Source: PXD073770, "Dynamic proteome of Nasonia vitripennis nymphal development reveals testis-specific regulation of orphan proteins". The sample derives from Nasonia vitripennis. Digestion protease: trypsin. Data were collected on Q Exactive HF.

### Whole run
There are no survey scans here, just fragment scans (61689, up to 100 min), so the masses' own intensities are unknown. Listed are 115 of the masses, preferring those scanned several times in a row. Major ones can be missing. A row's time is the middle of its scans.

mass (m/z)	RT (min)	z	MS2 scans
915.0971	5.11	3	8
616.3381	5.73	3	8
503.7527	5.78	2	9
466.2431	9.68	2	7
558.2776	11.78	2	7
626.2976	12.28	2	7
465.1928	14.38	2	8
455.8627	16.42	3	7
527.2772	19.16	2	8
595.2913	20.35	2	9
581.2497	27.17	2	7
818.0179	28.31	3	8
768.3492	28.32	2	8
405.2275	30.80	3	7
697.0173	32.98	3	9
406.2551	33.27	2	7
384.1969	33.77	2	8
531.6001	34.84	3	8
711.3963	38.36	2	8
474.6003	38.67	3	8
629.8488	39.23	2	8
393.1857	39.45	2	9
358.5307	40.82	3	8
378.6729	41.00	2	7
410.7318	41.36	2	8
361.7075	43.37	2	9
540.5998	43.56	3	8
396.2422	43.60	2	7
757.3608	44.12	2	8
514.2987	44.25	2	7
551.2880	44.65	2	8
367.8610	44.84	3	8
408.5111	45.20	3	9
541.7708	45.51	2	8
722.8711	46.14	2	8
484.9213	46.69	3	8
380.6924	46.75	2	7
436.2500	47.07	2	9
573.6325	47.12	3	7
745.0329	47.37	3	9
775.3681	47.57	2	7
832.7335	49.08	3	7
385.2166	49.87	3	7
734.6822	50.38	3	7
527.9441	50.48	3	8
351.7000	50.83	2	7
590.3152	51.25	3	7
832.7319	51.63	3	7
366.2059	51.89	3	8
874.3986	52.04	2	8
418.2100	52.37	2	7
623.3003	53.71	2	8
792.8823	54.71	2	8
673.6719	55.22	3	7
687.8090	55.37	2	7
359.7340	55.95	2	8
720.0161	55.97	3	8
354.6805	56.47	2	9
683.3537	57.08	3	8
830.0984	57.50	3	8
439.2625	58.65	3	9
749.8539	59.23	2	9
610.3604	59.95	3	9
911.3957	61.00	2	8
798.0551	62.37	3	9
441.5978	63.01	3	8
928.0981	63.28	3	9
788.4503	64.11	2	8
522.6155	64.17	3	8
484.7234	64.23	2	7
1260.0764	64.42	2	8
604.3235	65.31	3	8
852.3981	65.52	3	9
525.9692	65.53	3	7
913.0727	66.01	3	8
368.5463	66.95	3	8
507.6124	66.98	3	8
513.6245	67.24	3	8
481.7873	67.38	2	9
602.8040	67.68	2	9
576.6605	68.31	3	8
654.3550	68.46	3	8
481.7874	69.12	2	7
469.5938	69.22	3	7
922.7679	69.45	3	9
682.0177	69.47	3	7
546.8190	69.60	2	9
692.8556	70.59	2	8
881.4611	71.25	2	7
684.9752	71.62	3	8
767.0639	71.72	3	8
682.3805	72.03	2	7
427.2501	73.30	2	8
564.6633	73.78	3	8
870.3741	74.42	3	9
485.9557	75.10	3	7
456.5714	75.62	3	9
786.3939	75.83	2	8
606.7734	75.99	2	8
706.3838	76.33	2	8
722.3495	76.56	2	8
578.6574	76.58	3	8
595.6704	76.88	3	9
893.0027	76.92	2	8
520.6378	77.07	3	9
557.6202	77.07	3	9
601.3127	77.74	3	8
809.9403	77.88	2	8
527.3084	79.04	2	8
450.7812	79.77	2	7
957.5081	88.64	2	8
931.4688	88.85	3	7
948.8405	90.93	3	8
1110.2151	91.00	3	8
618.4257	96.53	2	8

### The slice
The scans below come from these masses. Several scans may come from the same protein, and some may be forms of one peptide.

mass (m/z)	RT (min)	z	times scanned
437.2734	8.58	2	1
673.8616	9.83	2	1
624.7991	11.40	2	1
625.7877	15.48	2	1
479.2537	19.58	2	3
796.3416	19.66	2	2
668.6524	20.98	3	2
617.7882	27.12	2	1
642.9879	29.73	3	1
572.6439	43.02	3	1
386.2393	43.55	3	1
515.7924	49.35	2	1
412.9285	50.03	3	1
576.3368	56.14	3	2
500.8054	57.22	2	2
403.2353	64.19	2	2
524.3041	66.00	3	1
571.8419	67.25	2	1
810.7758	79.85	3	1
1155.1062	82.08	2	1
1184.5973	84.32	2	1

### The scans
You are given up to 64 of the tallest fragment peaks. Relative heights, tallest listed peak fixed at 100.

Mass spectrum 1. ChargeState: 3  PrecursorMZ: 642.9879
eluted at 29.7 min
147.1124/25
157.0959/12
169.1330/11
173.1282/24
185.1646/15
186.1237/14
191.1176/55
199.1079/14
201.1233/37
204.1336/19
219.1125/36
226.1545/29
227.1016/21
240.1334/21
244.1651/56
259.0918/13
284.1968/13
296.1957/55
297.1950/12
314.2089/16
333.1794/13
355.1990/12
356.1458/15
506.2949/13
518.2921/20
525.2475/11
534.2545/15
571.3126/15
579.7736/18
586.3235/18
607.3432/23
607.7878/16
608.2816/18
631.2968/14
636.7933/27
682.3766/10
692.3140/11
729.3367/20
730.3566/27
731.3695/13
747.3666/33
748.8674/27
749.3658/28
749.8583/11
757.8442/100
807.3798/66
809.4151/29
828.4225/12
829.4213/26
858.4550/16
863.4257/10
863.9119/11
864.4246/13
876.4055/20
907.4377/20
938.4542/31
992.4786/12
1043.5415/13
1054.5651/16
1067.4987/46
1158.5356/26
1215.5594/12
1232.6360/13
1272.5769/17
Peak identities:
y(1): 147.1124
VG internal: 157.0959
a(2): 173.1282
y(2)-H2O: 186.1237
b(2): 201.1233
y(2): 204.1336
b(3)-H2O: 296.1957
b(3): 314.2089
y(3): 333.1794
y(5): 518.2921
y(12) 2+: 579.7736
y(13) 2+: 608.2816
y(14) 2+: 636.7933
y(15)-NH3 2+: 692.3140
y(16) 2+: 729.3367
y(8): 747.3666
y(17) 2+: 757.8442
y(18) 2+: 807.3798
y(19) 2+: 863.9119
y(9): 876.4055
y(20) 2+: 907.4377
y(12): 1158.5356
y(13): 1215.5594
y(14): 1272.5769
Best candidate: LSIVGGQGGPGQEGGDGKEGK
Certainty: very strong
Source protein: G domain-containing protein (107980959, A0A7M7J2Y3)

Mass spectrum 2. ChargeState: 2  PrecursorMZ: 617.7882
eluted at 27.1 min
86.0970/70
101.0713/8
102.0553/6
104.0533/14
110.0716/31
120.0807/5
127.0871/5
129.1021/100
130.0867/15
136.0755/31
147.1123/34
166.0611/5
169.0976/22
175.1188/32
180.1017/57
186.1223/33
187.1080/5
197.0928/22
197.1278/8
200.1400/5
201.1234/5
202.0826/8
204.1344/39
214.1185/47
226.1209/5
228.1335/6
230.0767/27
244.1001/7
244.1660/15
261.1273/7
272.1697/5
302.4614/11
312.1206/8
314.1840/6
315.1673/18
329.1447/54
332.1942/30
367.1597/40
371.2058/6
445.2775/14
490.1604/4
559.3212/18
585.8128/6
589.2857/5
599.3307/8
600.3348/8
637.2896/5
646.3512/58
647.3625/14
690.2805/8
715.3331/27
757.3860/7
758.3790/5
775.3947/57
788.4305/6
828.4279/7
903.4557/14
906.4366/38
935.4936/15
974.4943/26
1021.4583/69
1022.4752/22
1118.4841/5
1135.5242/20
Peak identities:
imm L/I: 86.0970
imm Q: 101.0713
imm E: 102.0553
imm M: 104.0533
y(1)-H2O: 129.1021
y(1)-NH3: 130.0867
y(1): 147.1123
a(2): 186.1223
y(2)-NH3: 187.1080
b(2)-NH3: 197.0928
NL-CO internal: 200.1400
SN internal: 202.0826
y(2): 204.1344
b(2): 214.1185
NL internal: 228.1335
ND internal: 230.0767
b(3)-NH3: 312.1206
y(3)-H2O: 314.1840
y(3)-NH3: 315.1673
b(3): 329.1447
y(3): 332.1942
y(4): 445.2775
NDME internal: 490.1604
y(5): 559.3212
y(6): 646.3512
y(7)-H2O: 757.3860
y(7): 775.3947
y(8): 906.4366
y(9): 1021.4583
y(10)-NH3: 1118.4841
Best candidate: VNDMESNLQGK
Certainty: very strong
Source protein: G domain-containing protein (107980959, A0A7M7J2Y3)

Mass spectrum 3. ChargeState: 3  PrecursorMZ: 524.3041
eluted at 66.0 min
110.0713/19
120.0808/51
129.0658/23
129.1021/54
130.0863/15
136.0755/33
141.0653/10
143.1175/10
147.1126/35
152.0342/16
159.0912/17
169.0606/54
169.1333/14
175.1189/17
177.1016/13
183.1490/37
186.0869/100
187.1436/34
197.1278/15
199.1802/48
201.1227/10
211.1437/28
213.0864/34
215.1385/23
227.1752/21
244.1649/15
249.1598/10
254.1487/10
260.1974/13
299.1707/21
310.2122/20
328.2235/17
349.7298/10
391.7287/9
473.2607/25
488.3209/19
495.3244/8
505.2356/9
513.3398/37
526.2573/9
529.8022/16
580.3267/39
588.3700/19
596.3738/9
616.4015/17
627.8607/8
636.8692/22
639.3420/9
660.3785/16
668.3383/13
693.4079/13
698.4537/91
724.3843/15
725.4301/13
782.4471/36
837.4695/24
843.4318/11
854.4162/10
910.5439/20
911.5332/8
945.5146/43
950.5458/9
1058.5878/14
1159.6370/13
Peak identities:
imm H: 110.0713
y(1)-H2O: 129.1021
y(1)-NH3: 130.0863
imm Y: 136.0755
y(1): 147.1126
b(2)-NH3: 169.0606
b(2): 186.0869
y(2): 260.1974
b(3): 299.1707
LLT-H2O internal: 310.2122
LLT internal: 328.2235
y(7) 2+: 391.7287
y(8) 2+: 473.2607
y(9) 2+: 529.8022
y(10) 2+: 580.3267
y(5): 588.3700
y(11)-H2O 2+: 627.8607
y(11) 2+: 636.8692
y(12) 2+: 693.4079
y(6): 725.4301
y(7): 782.4471
y(8): 945.5146
y(9): 1058.5878
y(10): 1159.6370
Best candidate: GQLLTLYGHSLQLK
Certainty: very strong
Source protein: G domain-containing protein (107980959, A0A7M7J2Y3)

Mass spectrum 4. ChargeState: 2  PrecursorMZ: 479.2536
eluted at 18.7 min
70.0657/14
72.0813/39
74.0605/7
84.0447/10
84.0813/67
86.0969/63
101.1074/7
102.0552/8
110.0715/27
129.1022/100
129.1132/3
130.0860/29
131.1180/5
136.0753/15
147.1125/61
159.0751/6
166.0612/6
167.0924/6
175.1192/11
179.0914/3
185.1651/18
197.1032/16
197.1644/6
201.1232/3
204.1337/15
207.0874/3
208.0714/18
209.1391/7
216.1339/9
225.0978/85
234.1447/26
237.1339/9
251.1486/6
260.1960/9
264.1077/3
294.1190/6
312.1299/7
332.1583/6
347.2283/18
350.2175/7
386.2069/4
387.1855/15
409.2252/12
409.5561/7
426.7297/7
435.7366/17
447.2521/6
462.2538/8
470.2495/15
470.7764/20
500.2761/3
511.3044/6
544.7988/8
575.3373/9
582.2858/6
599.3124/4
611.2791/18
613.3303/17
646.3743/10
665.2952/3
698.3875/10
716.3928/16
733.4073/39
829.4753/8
Peak identities:
imm K-NH3: 84.0813
imm L/I: 86.0969
imm K: 101.1074
imm H: 110.0715
y(1)-H2O: 129.1022
y(1)-NH3: 130.0860
y(1): 147.1125
SA internal: 159.0751
a(2): 197.1032
IS internal: 201.1232
b(2)-H2O: 207.0874
y(2)-H2O: 216.1339
b(2): 225.0978
y(2): 234.1447
b(3)-H2O: 294.1190
b(3): 312.1299
y(3): 347.2283
SALD internal: 387.1855
y(8)-H2O 2+: 426.7297
y(8) 2+: 435.7366
y(4): 462.2538
precursor-H2O 2+: 470.2495
y(5): 575.3373
b(6): 611.2791
y(6): 646.3743
y(7): 733.4073
Best candidate: SHSALDISK
Certainty: very strong
Source protein: G domain-containing protein (107980959, A0A7M7J2Y3)

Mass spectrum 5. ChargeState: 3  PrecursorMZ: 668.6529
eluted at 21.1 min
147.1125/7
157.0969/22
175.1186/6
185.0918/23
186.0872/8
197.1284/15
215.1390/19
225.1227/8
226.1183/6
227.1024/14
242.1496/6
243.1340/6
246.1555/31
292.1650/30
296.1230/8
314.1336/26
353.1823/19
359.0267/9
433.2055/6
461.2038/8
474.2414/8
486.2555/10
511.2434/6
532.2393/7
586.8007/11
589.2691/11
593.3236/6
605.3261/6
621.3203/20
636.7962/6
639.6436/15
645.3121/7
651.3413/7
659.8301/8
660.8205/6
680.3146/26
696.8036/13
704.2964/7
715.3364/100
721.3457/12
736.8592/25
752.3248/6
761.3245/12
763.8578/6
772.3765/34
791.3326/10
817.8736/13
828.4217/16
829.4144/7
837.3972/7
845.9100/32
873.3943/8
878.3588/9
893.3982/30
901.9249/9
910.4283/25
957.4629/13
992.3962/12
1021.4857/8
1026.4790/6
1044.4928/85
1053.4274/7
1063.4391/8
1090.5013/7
Peak identities:
y(1): 147.1125
a(2): 157.0969
b(2): 185.0918
b(3)-H2O: 296.1230
b(3): 314.1336
a(4): 433.2055
b(4): 461.2038
y(12) 2+: 511.2434
b(5): 532.2393
y(14) 2+: 636.7962
y(20) 3+: 639.6436
y(15) 2+: 680.3146
y(9): 721.3457
y(16) 2+: 736.8592
y(17)-NH3 2+: 763.8578
y(17) 2+: 772.3765
y(18)-NH3 2+: 837.3972
y(18) 2+: 845.9100
y(11): 893.3982
y(19)-NH3 2+: 901.9249
y(19) 2+: 910.4283
y(12): 1021.4857
Best candidate: SPEFAISNHKGDTGTGGSGGK
Certainty: very strong
Source protein: G domain-containing protein (107980959, A0A7M7J2Y3)

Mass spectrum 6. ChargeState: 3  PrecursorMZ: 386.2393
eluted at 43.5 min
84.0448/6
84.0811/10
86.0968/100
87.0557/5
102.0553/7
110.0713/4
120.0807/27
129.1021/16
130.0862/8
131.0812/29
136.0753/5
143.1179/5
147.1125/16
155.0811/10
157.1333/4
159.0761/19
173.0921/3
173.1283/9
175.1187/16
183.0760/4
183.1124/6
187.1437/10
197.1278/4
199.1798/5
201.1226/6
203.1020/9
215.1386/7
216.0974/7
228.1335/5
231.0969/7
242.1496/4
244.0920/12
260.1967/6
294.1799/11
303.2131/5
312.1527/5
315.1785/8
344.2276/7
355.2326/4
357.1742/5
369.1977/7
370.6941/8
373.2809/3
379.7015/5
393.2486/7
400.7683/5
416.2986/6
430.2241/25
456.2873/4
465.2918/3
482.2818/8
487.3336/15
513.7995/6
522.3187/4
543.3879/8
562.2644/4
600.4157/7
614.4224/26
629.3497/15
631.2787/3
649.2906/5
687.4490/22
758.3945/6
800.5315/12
Peak identities:
imm E-H2O: 84.0448
imm K-NH3: 84.0811
imm L/I: 86.0968
imm N: 87.0557
imm E: 102.0553
y(1): 175.1187
b(2): 228.1335
y(2): 303.2131
y(6) 2+: 344.2276
b(3): 357.1742
y(7) 2+: 400.7683
y(3): 416.2986
y(8)-H2O 2+: 456.2873
y(8) 2+: 465.2918
y(4): 487.3336
y(9)-NH3 2+: 513.7995
y(9) 2+: 522.3187
y(5): 600.4157
y(6): 687.4490
y(7): 800.5315
Best candidate: INELSLAIKR
Certainty: very strong
Source protein: G domain-containing protein (107980959, A0A7M7J2Y3)

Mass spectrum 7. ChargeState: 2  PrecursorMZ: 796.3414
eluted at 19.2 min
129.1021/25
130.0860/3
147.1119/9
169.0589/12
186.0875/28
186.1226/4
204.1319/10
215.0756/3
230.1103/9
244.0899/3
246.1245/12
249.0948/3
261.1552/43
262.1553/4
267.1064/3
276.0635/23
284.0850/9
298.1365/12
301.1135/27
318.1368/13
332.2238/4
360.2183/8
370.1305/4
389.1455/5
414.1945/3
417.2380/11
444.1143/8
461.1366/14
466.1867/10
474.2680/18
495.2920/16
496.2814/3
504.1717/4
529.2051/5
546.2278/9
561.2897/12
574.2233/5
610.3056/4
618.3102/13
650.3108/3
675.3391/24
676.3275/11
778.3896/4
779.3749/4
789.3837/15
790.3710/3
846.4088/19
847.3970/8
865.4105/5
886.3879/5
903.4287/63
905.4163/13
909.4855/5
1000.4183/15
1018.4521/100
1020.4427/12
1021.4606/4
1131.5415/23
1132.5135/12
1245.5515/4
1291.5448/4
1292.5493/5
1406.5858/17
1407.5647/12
Peak identities:
y(1)-H2O: 129.1021
y(1)-NH3: 130.0860
y(1): 147.1119
b(2)-NH3: 169.0589
b(2): 186.0875
y(2)-H2O: 186.1226
y(2): 204.1319
QD internal: 244.0899
y(3): 261.1552
DC(+57.02) internal: 276.0635
b(3)-NH3: 284.0850
b(3): 301.1135
y(4): 360.2183
DC(+57.02)I internal: 389.1455
y(5): 417.2380
b(4)-NH3: 444.1143
b(4): 461.1366
y(6): 474.2680
DC(+57.02)ID internal: 504.1717
a(5): 546.2278
y(7): 561.2897
b(5): 574.2233
y(8): 618.3102
y(9): 675.3391
y(10): 789.3837
y(11): 846.4088
y(12)-NH3: 886.3879
y(12): 903.4287
y(13): 1018.4521
y(14): 1131.5415
y(15): 1291.5448
y(15) M+1: 1292.5493
y(16): 1406.5858
Best candidate: GQDC(+57.02)IDGGNGGSGGVGGK
Certainty: very strong
Source protein: G domain-containing protein (107980959, A0A7M7J2Y3)

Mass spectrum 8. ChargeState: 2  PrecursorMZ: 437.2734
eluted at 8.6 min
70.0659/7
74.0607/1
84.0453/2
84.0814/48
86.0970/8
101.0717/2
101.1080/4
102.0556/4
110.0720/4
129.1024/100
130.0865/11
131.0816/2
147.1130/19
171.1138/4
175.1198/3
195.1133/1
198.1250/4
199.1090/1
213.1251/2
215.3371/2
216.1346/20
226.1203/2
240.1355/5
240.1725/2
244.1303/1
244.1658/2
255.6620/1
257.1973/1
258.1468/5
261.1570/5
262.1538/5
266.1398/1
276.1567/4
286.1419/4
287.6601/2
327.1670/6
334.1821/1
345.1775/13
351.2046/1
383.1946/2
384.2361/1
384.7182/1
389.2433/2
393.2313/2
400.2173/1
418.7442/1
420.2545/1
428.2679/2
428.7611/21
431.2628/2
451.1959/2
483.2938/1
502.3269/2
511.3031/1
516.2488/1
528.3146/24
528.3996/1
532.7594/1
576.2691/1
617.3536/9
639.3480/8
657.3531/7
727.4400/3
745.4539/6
Peak identities:
imm E-H2O: 84.0453
imm K-NH3: 84.0814
imm L/I: 86.0970
a(1): 101.1080
imm E: 102.0556
y(1)-H2O: 129.1024
y(1)-NH3: 130.0865
y(1): 147.1130
b(2)-NH3: 240.1725
b(2): 257.1973
y(2)-H2O: 258.1468
y(2): 276.1567
y(3): 389.2433
precursor-H2O 2+: 428.2679
precursor-NH3 2+: 428.7611
y(4): 502.3269
y(5): 617.3536
b(6): 727.4400
y(6): 745.4539
Best candidate: KKDILEK
Certainty: very strong
Source protein: G domain-containing protein (107980959, A0A7M7J2Y3)

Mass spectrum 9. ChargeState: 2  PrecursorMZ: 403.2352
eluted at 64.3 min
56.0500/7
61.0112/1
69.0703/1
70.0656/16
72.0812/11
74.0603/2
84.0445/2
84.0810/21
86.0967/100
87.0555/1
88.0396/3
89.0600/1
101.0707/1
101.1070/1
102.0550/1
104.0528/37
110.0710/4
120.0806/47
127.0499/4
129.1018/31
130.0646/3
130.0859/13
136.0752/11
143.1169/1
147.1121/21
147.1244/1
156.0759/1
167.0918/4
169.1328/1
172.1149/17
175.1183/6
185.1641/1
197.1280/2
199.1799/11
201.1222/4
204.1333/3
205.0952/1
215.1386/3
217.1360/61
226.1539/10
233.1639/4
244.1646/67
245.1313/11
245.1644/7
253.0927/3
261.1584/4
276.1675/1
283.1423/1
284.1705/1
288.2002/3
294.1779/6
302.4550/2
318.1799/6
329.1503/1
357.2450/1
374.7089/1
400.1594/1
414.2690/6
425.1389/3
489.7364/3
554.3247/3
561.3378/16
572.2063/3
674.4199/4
Peak identities:
imm P: 70.0656
imm K-NH3: 84.0810
imm L/I: 86.0967
imm K: 101.1070
imm M: 104.0528
imm F: 120.0806
y(1)-H2O: 129.1018
y(1)-NH3: 130.0859
y(1): 147.1121
FG internal: 205.0952
a(2): 217.1360
y(2)-H2O: 226.1539
LF-CO internal: 233.1639
y(2): 244.1646
b(2): 245.1313
LF internal: 261.1584
LFG internal: 318.1799
y(3): 357.2450
y(4): 414.2690
y(5): 561.3378
y(6): 674.4199
Best candidate: MLFGIPK
Certainty: very strong
Source protein: G domain-containing protein (107980959, A0A7M7J2Y3)

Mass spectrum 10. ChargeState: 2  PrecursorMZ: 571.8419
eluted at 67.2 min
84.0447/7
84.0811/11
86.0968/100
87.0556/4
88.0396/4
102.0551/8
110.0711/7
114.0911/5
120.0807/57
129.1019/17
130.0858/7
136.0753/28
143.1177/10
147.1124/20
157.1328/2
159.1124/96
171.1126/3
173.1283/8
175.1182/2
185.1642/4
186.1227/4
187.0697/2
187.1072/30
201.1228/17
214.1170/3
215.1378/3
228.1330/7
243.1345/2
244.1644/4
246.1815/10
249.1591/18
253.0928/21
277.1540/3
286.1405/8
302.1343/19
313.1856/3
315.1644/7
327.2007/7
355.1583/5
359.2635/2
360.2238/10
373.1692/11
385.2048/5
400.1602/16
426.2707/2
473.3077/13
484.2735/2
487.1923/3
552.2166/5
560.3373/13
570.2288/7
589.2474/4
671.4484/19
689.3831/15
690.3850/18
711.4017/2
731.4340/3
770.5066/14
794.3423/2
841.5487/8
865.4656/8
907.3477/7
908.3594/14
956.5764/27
Peak identities:
imm K-NH3: 84.0811
imm L/I: 86.0968
imm N: 87.0556
imm D: 88.0396
y(1)-H2O: 129.1019
y(1)-NH3: 130.0858
AV-CO internal: 143.1177
y(1): 147.1124
a(2): 159.1124
AV internal: 171.1126
VN-CO internal: 186.1227
DA internal: 187.0697
b(2): 187.1072
VN internal: 214.1170
NL internal: 228.1330
y(2): 246.1815
VDA internal: 286.1405
b(3): 302.1343
VVN internal: 313.1856
VNL internal: 327.2007
b(4)-H2O: 355.1583
y(3): 359.2635
b(4): 373.1692
VDAV internal: 385.2048
VVNL internal: 426.2707
y(4): 473.3077
y(6): 671.4484
y(7): 770.5066
y(8): 841.5487
y(9): 956.5764
Best candidate: SVDAVVVNLVK
Certainty: very strong
Source protein: G domain-containing protein (107980959, A0A7M7J2Y3)
Probably co-isolated: DHFSTFGDIESINVK [z=3] - b(2) 253.0928, y(3) 360.2238, b(3) 400.1602, b(4) 487.1923, y(5) 560.3373, y(6) 689.3831

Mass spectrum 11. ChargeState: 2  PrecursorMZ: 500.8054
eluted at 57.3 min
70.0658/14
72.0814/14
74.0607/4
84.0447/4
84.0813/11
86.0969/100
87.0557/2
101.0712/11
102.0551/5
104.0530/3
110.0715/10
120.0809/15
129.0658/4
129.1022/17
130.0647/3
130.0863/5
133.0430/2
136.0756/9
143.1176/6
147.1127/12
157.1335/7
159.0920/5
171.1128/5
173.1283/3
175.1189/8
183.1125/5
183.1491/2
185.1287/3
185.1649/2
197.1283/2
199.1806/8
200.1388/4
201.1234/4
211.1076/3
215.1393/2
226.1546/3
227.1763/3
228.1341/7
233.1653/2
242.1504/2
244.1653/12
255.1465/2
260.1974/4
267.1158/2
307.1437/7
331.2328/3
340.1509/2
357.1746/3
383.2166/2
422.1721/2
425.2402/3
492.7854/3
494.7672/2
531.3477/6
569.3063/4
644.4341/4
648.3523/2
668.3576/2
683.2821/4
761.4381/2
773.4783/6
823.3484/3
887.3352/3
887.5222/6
Compared with scan 6, this peptide measures about 156.10 Da lighter. Shared peaks include scan 6's b(2) and b(3). Shifted by that mass: that scan's y(2) to 147.1127 (y(1) here), y(3) to 260.1974 (y(2) here), y(4) to 331.2328 (y(3) here), y(6) to 531.3477 (y(5) here), y(7) to 644.4341 (y(6) here).
Peak identities:
imm E-H2O: 84.0447
imm K-NH3: 84.0813
imm L/I: 86.0969
imm N: 87.0557
imm E: 102.0551
y(1)-H2O: 129.1022
y(1)-NH3: 130.0863
y(1): 147.1127
a(2): 200.1388
b(2)-NH3: 211.1076
b(2): 228.1341
y(2): 260.1974
y(3): 331.2328
b(3)-NH3: 340.1509
b(3): 357.1746
y(5): 531.3477
y(6): 644.4341
y(7): 773.4783
y(8): 887.5222
Best candidate: INELSLAIK
Certainty: very strong
Source protein: G domain-containing protein (107980959, A0A7M7J2Y3)

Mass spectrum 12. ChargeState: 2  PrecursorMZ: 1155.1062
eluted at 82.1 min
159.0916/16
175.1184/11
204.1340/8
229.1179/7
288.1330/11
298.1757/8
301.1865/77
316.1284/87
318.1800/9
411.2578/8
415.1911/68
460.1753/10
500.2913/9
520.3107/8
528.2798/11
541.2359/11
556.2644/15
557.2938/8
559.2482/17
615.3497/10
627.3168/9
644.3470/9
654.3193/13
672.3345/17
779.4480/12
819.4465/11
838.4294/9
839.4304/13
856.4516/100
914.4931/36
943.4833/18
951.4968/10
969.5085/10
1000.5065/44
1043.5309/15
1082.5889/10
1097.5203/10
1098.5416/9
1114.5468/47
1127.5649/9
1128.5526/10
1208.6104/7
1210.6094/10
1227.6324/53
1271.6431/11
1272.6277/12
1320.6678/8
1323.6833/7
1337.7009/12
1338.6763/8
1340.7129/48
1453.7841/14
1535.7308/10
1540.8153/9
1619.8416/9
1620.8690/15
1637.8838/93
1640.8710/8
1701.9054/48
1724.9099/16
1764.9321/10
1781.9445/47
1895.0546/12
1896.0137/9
Peak identities:
imm W: 159.0916
y(2): 204.1340
EV internal: 229.1179
a(2): 288.1330
PSI internal: 298.1757
y(3): 301.1865
b(2): 316.1284
PSII internal: 411.2578
b(4): 528.2798
y(6): 615.3497
b(6)-H2O: 654.3193
b(6): 672.3345
y(17) 2+: 819.4465
y(9)-NH3: 839.4304
y(9): 856.4516
y(10): 943.4833
b(9)-H2O: 951.4968
b(9): 969.5085
y(11): 1000.5065
b(10): 1082.5889
y(12)-NH3: 1097.5203
y(12): 1114.5468
y(13)-NH3: 1210.6094
y(13): 1227.6324
y(14)-NH3: 1323.6833
y(14): 1340.7129
y(16): 1540.8153
y(17)-NH3: 1620.8690
y(17): 1637.8838
y(18): 1724.9099
y(19): 1781.9445
Best candidate: WEVIGSPSIILNGSPGSSLNPGK
Certainty: very strong
Source protein: G domain-containing protein (107980959, A0A7M7J2Y3)

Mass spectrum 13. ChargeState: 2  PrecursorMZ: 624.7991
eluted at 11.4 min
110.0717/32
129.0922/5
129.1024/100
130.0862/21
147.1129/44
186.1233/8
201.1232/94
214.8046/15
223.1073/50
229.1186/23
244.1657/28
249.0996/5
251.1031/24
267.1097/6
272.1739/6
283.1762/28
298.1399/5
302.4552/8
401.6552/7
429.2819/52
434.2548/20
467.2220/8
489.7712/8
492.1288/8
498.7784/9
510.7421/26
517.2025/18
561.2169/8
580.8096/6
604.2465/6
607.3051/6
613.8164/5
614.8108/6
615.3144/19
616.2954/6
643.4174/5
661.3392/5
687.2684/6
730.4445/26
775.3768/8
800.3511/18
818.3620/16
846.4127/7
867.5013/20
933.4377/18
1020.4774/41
Peak identities:
y(1)-H2O: 129.1024
y(1)-NH3: 130.0862
y(1): 147.1129
a(2): 201.1232
b(2): 229.1186
y(2): 244.1657
b(3)-H2O: 298.1399
y(8) 2+: 467.2220
y(9) 2+: 510.7421
y(5): 661.3392
y(6): 775.3768
y(7): 846.4127
y(8): 933.4377
y(9): 1020.4774
Best candidate: DISSANC(+57.02)EKPK
Certainty: very strong
Source protein: G domain-containing protein (107980959, A0A7M7J2Y3)
Probably co-isolated: SYEHSTLPGKK [z=2] - b(2) 251.1031, y(4) 429.2819, b(4) 517.2025, y(6) 643.4174, y(7) 730.4445, b(7) 818.3620, y(8) 867.5013

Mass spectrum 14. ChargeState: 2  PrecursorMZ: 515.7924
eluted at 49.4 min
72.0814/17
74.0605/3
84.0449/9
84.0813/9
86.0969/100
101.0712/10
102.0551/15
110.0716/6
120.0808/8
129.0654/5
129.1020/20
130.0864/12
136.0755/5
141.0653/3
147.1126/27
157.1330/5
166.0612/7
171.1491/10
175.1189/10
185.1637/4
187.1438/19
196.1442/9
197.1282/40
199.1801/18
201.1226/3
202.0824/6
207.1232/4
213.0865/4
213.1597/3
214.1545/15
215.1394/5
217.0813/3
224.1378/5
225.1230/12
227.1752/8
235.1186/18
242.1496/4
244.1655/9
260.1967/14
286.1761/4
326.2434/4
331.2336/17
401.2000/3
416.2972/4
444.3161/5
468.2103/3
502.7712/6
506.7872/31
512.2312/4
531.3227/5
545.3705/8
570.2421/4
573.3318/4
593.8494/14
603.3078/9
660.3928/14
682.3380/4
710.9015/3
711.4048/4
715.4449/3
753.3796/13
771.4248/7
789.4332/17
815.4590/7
Peak identities:
imm T: 74.0605
imm E-H2O: 84.0449
imm K-NH3: 84.0813
imm L/I: 86.0969
a(1): 101.0712
imm E: 102.0551
y(1)-H2O: 129.1020
y(1)-NH3: 130.0864
y(1): 147.1126
TL-CO internal: 187.1438
TL-H2O internal: 197.1282
a(2): 214.1545
TL internal: 215.1394
DT internal: 217.0813
b(2)-H2O: 224.1378
b(2)-NH3: 225.1230
b(2): 242.1496
y(2): 260.1967
TLA internal: 286.1761
y(3): 331.2336
DTLA internal: 401.2000
y(4): 444.3161
b(4)-H2O: 468.2103
precursor-H2O 2+: 506.7872
y(5): 545.3705
b(5)-NH3: 570.2421
y(6): 660.3928
b(6)-H2O: 682.3380
b(7)-H2O: 753.3796
y(7)-H2O: 771.4248
y(7): 789.4332
Best candidate: QLEDTLALK
Certainty: very strong
Source protein: G domain-containing protein (107980959, A0A7M7J2Y3)

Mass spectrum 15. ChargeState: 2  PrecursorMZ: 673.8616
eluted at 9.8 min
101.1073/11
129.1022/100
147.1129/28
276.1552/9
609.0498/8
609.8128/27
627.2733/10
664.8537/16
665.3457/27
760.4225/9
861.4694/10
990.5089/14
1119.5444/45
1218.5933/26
Peak identities:
a(1): 101.1073
y(1)-H2O: 129.1022
y(1): 147.1129
y(2): 276.1552
y(10) 2+: 609.8128
precursor-H2O 2+: 664.8537
precursor-NH3 2+: 665.3457
y(6): 760.4225
y(7): 861.4694
y(8): 990.5089
y(9): 1119.5444
Best candidate: KVEETKNELEK
Certainty: very strong
Source protein: G domain-containing protein (107980959, A0A7M7J2Y3)

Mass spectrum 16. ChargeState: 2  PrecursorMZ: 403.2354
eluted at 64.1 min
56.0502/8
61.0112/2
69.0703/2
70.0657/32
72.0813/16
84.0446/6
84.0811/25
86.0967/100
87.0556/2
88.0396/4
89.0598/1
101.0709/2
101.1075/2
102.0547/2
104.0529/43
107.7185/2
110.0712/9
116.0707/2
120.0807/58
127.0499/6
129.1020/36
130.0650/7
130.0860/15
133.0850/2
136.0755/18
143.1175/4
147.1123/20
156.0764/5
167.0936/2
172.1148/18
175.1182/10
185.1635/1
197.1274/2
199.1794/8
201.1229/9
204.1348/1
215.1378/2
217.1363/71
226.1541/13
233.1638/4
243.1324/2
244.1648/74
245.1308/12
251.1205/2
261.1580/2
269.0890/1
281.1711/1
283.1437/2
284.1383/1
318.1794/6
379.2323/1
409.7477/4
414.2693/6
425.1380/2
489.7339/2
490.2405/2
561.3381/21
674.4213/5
Same precursor as scan 9 and at about the same time. Shared peaks include that scan's b(2), y(1), y(2), y(4), y(5) and y(6).
Peak identities:
imm P: 70.0657
imm K-NH3: 84.0811
imm L/I: 86.0967
imm K: 101.1075
imm M: 104.0529
imm F: 120.0807
y(1)-H2O: 129.1020
y(1)-NH3: 130.0860
y(1): 147.1123
a(2): 217.1363
y(2)-H2O: 226.1541
LF-CO internal: 233.1638
y(2): 244.1648
b(2): 245.1308
LF internal: 261.1580
y(5) 2+: 281.1711
LFG internal: 318.1794
y(4): 414.2693
y(5): 561.3381
y(6): 674.4213
Best candidate: MLFGIPK
Certainty: very strong
Source protein: G domain-containing protein (107980959, A0A7M7J2Y3)

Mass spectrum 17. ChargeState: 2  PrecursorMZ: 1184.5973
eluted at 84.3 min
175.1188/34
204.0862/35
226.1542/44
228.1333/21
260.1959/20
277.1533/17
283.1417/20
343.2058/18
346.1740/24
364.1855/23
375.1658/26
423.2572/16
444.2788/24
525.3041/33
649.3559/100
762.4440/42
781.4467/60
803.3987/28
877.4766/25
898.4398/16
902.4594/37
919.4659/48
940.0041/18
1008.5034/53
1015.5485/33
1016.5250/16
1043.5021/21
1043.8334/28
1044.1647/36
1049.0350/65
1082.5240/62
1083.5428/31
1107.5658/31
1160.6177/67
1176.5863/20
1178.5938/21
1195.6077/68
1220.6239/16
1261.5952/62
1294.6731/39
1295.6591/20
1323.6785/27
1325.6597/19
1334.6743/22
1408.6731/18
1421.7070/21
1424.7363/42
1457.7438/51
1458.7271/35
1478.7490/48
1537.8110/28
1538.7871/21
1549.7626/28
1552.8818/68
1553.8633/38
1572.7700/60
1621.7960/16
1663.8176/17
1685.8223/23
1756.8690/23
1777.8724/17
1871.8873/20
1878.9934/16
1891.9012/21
Peak identities:
y(2): 260.1959
b(2): 277.1533
b(3)-H2O: 346.1740
b(3): 364.1855
y(3): 423.2572
y(5): 649.3559
y(6): 762.4440
y(7): 877.4766
y(8): 1008.5034
y(9): 1107.5658
b(12): 1261.5952
y(12): 1421.7070
y(13): 1478.7490
y(14): 1549.7626
y(15): 1663.8176
y(16): 1777.8724
y(17): 1891.9012
Best candidate: IYSINNNAGSNLVMDLPEYLK
Certainty: very strong
Source protein: G domain-containing protein (107980959, A0A7M7J2Y3)

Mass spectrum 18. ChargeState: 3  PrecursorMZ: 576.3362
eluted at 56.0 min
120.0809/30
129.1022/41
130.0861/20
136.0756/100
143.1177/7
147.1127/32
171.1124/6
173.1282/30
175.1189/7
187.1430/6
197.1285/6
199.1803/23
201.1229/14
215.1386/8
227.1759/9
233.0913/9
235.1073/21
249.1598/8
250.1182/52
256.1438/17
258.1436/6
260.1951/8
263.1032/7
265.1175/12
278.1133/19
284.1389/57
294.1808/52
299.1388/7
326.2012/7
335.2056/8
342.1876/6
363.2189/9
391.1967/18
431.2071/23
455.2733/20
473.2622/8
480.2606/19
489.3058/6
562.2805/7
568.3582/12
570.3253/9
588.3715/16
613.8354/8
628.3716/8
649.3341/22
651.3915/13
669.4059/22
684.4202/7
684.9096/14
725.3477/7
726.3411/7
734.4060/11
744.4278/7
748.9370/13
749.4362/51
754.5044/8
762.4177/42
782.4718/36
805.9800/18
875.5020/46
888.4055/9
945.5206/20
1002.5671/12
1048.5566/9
Relative to scan 3, the neutral mass is about 156.10 Da heavier. Recurring here: that scan's y(1), y(2), y(5), y(8) and y(8) 2+. Moved by the same mass: scan 3's b(2) to 342.1876 (b(3) here), b(3) to 455.2733 (b(4) here).
Peak identities:
y(1)-H2O: 129.1022
y(1)-NH3: 130.0861
imm Y: 136.0756
y(1): 147.1127
y(2): 260.1951
b(6)-H2O 2+: 326.2012
b(6) 2+: 335.2056
b(3): 342.1876
y(6) 2+: 363.2189
b(4): 455.2733
y(8) 2+: 473.2622
b(5): 568.3582
b(10) 2+: 570.3253
y(5): 588.3715
b(11) 2+: 613.8354
b(6)-H2O: 651.3915
b(6): 669.4059
b(13) 2+: 734.4060
y(13)-NH3 2+: 748.9370
y(8): 945.5206
b(9): 1002.5671
Best candidate: RGQLLTLYGHSLQLK
Certainty: very strong
Source protein: G domain-containing protein (107980959, A0A7M7J2Y3)

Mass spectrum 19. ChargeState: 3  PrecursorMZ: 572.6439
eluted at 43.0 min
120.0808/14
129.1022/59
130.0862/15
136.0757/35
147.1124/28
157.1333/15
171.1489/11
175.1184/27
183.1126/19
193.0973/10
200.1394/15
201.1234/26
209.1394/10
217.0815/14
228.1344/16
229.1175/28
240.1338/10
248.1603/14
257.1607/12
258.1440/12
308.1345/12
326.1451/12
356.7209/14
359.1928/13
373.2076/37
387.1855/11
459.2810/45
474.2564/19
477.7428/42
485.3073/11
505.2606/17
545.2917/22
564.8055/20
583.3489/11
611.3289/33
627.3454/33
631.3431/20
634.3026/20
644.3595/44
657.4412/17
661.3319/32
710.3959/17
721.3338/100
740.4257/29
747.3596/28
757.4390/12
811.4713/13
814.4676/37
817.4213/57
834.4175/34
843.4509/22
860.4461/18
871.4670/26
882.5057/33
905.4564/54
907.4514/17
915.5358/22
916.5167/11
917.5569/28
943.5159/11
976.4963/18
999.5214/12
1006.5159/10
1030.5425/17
Peak identities:
y(1)-H2O: 129.1022
y(1)-NH3: 130.0862
y(1): 147.1124
y(2): 248.1603
y(3)-NH3: 359.1928
y(4): 505.2606
y(10) 2+: 545.2917
b(6): 627.3454
y(5): 634.3026
y(6): 721.3338
b(7): 740.4257
b(8): 811.4713
y(7): 834.4175
b(9): 882.5057
y(8): 905.4564
y(9): 976.4963
Best candidate: LKDVGNIAAISEEQTK
Certainty: very strong
Source protein: G domain-containing protein (107980959, A0A7M7J2Y3)
Probably co-isolated: LDTGLVATPEK [z=2] - b(2) 229.1175, y(3) 373.2076, b(4) 387.1855, y(4) 474.2564, y(6) 644.3595, y(7) 757.4390, y(8) 814.4676, y(10) 1030.5425

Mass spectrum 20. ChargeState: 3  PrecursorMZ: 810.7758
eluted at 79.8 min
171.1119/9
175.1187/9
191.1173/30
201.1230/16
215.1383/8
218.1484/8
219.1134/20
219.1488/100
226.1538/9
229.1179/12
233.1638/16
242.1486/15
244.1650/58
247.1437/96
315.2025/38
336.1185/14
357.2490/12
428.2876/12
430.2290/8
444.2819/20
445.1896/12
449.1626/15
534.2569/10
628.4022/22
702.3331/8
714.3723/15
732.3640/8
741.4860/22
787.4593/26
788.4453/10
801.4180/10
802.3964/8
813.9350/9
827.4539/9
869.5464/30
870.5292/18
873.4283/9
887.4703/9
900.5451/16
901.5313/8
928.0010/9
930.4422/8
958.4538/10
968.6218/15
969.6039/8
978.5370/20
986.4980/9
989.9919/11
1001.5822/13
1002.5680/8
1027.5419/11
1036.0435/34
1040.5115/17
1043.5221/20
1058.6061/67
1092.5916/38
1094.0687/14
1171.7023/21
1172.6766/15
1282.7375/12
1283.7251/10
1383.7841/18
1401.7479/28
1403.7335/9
Peak identities:
LS internal: 201.1230
a(2): 219.1488
y(2)-H2O: 226.1538
ID internal: 229.1179
QL internal: 242.1486
y(2): 244.1650
b(2): 247.1437
y(3): 315.2025
y(4): 428.2876
IDTD internal: 445.1896
y(6): 628.4022
y(7): 741.4860
y(8): 869.5464
y(9): 968.6218
y(18) 2+: 978.5370
y(19)-NH3 2+: 1027.5419
y(19) 2+: 1036.0435
y(20) 2+: 1092.5916
b(20) 2+: 1094.0687
y(12): 1282.7375
y(13): 1383.7841
Best candidate: VFIDTDLDKTGEQVQLSIIAPK
Certainty: very strong
Source protein: G domain-containing protein (107980959, A0A7M7J2Y3)

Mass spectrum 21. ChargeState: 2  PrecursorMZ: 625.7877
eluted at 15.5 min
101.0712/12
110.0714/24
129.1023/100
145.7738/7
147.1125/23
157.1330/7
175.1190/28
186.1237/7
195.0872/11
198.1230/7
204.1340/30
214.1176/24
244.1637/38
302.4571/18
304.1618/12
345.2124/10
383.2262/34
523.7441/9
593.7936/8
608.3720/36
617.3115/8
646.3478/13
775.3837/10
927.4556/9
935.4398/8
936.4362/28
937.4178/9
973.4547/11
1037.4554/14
Compared with scan 2, the neutral mass is about 16.00 Da heavier. Shared peaks include scan 2's b(2), y(1), y(2), y(6) and y(7). Shifted by that mass: that scan's y(9) to 1037.4554.
Peak identities:
imm Q: 101.0712
y(1)-H2O: 129.1023
y(1): 147.1125
a(2): 186.1237
y(2): 204.1340
b(2): 214.1176
y(6): 646.3478
y(7): 775.3837
y(9)-CH4SO: 973.4547
y(9): 1037.4554
Best candidate: VNDM(+15.99)ESNLQGK
Certainty: very strong
Source protein: G domain-containing protein (107980959, A0A7M7J2Y3)

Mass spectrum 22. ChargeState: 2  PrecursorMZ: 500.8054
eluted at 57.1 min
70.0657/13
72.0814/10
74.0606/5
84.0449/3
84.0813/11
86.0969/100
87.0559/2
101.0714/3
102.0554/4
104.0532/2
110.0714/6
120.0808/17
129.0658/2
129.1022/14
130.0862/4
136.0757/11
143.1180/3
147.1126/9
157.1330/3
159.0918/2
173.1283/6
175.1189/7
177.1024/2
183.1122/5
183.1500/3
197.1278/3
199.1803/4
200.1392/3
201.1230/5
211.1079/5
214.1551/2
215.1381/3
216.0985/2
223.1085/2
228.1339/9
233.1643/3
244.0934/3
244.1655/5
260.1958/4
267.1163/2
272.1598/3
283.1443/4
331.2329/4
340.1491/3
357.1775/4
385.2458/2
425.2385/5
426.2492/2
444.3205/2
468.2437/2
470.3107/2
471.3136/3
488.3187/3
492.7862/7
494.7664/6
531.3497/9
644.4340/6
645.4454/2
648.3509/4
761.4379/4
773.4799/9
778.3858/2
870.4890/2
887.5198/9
The same precursor as scan 11 and at about the same time. Recurring here: scan 11's b(3), y(1), y(2), y(3), y(5), y(6), y(7) and y(8).
Peak identities:
imm E-H2O: 84.0449
imm K-NH3: 84.0813
imm L/I: 86.0969
imm N: 87.0559
imm E: 102.0554
y(1)-H2O: 129.1022
y(1)-NH3: 130.0862
y(1): 147.1126
LS-CO internal: 173.1283
LS-H2O internal: 183.1122
a(2): 200.1392
LS internal: 201.1230
b(2)-NH3: 211.1079
NE-CO internal: 216.0985
b(2): 228.1339
NE internal: 244.0934
y(2): 260.1958
SLA internal: 272.1598
y(3): 331.2329
b(3)-NH3: 340.1491
b(3): 357.1775
LSLA internal: 385.2458
y(4): 444.3205
y(5): 531.3497
y(6): 644.4340
y(7): 773.4799
y(8)-NH3: 870.4890
y(8): 887.5198
Best candidate: INELSLAIK
Certainty: very strong
Source protein: G domain-containing protein (107980959, A0A7M7J2Y3)

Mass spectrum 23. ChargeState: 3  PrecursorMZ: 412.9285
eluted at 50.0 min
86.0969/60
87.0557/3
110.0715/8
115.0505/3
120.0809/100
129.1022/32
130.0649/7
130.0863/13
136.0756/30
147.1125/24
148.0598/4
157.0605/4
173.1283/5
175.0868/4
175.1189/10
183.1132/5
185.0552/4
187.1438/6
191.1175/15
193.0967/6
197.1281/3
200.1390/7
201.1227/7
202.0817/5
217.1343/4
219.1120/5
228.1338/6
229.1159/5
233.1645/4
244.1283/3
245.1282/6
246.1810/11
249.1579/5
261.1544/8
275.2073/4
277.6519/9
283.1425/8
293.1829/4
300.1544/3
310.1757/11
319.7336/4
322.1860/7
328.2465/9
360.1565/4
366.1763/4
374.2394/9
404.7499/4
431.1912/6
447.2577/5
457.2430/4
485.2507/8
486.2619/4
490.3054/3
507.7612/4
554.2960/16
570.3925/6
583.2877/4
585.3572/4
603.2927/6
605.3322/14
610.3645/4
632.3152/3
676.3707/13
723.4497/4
Peak identities:
imm L/I: 86.0969
imm F: 120.0809
b(2) 2+: 129.1022
y(1)-NH3: 130.0863
imm Y: 136.0756
y(1): 147.1125
LS-CO internal: 173.1283
LS-H2O internal: 183.1132
LS internal: 201.1227
PF-CO internal: 217.1343
PF internal: 245.1282
y(4) 2+: 277.6519
y(2): 310.1757
y(3): 457.2430
y(4): 554.2960
b(5): 570.3925
Best candidate: KKLSLLPFYK
Certainty: very strong
Source protein: G domain-containing protein (107980959, A0A7M7J2Y3)

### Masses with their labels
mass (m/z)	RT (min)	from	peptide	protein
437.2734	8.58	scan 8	KKDILEK	G domain-containing protein (A0A7M7J2Y3)
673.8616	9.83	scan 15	KVEETKNELEK	G domain-containing protein (A0A7M7J2Y3)
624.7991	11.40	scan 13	DISSANC(+57.02)EKPK	G domain-containing protein (A0A7M7J2Y3)
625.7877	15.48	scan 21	VNDM(+15.99)ESNLQGK	G domain-containing protein (A0A7M7J2Y3)
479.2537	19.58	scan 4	SHSALDISK	G domain-containing protein (A0A7M7J2Y3)
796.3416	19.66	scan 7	GQDC(+57.02)IDGGNGGSGGVGGK	G domain-containing protein (A0A7M7J2Y3)
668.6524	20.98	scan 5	SPEFAISNHKGDTGTGGSGGK	G domain-containing protein (A0A7M7J2Y3)
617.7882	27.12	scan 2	VNDMESNLQGK	G domain-containing protein (A0A7M7J2Y3)
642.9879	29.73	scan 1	LSIVGGQGGPGQEGGDGKEGK	G domain-containing protein (A0A7M7J2Y3)
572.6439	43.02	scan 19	LKDVGNIAAISEEQTK	G domain-containing protein (A0A7M7J2Y3)
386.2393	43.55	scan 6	INELSLAIKR	G domain-containing protein (A0A7M7J2Y3)
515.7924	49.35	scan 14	QLEDTLALK	G domain-containing protein (A0A7M7J2Y3)
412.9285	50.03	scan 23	KKLSLLPFYK	G domain-containing protein (A0A7M7J2Y3)
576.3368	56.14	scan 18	RGQLLTLYGHSLQLK	G domain-containing protein (A0A7M7J2Y3)
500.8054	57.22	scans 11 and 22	INELSLAIK	G domain-containing protein (A0A7M7J2Y3)
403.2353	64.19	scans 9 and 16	MLFGIPK	G domain-containing protein (A0A7M7J2Y3)
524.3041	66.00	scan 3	GQLLTLYGHSLQLK	G domain-containing protein (A0A7M7J2Y3)
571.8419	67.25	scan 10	SVDAVVVNLVK	G domain-containing protein (A0A7M7J2Y3)
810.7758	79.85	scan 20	VFIDTDLDKTGEQVQLSIIAPK	G domain-containing protein (A0A7M7J2Y3)
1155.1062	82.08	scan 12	WEVIGSPSIILNGSPGSSLNPGK	G domain-containing protein (A0A7M7J2Y3)
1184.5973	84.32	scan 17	IYSINNNAGSNLVMDLPEYLK	G domain-containing protein (A0A7M7J2Y3)

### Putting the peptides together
- Scans 1, 2, 3, 4, 5, 6, 7, 8, 9, 10, 11, 12, 13, 14, 15, 16, 17, 18, 19, 20, 21, 22 and 23: 20 peptides of G domain-containing protein (107980959, A0A7M7J2Y3). These scans cover residues 557-567, 577-621, 662-682, 736-753, 757-788, 796-810, 922-931, 969-989, 998-1013, 1075-1090, 1190-1200, 1230-1236, 1279-1288 and 1318-1337 of its 1907 residues.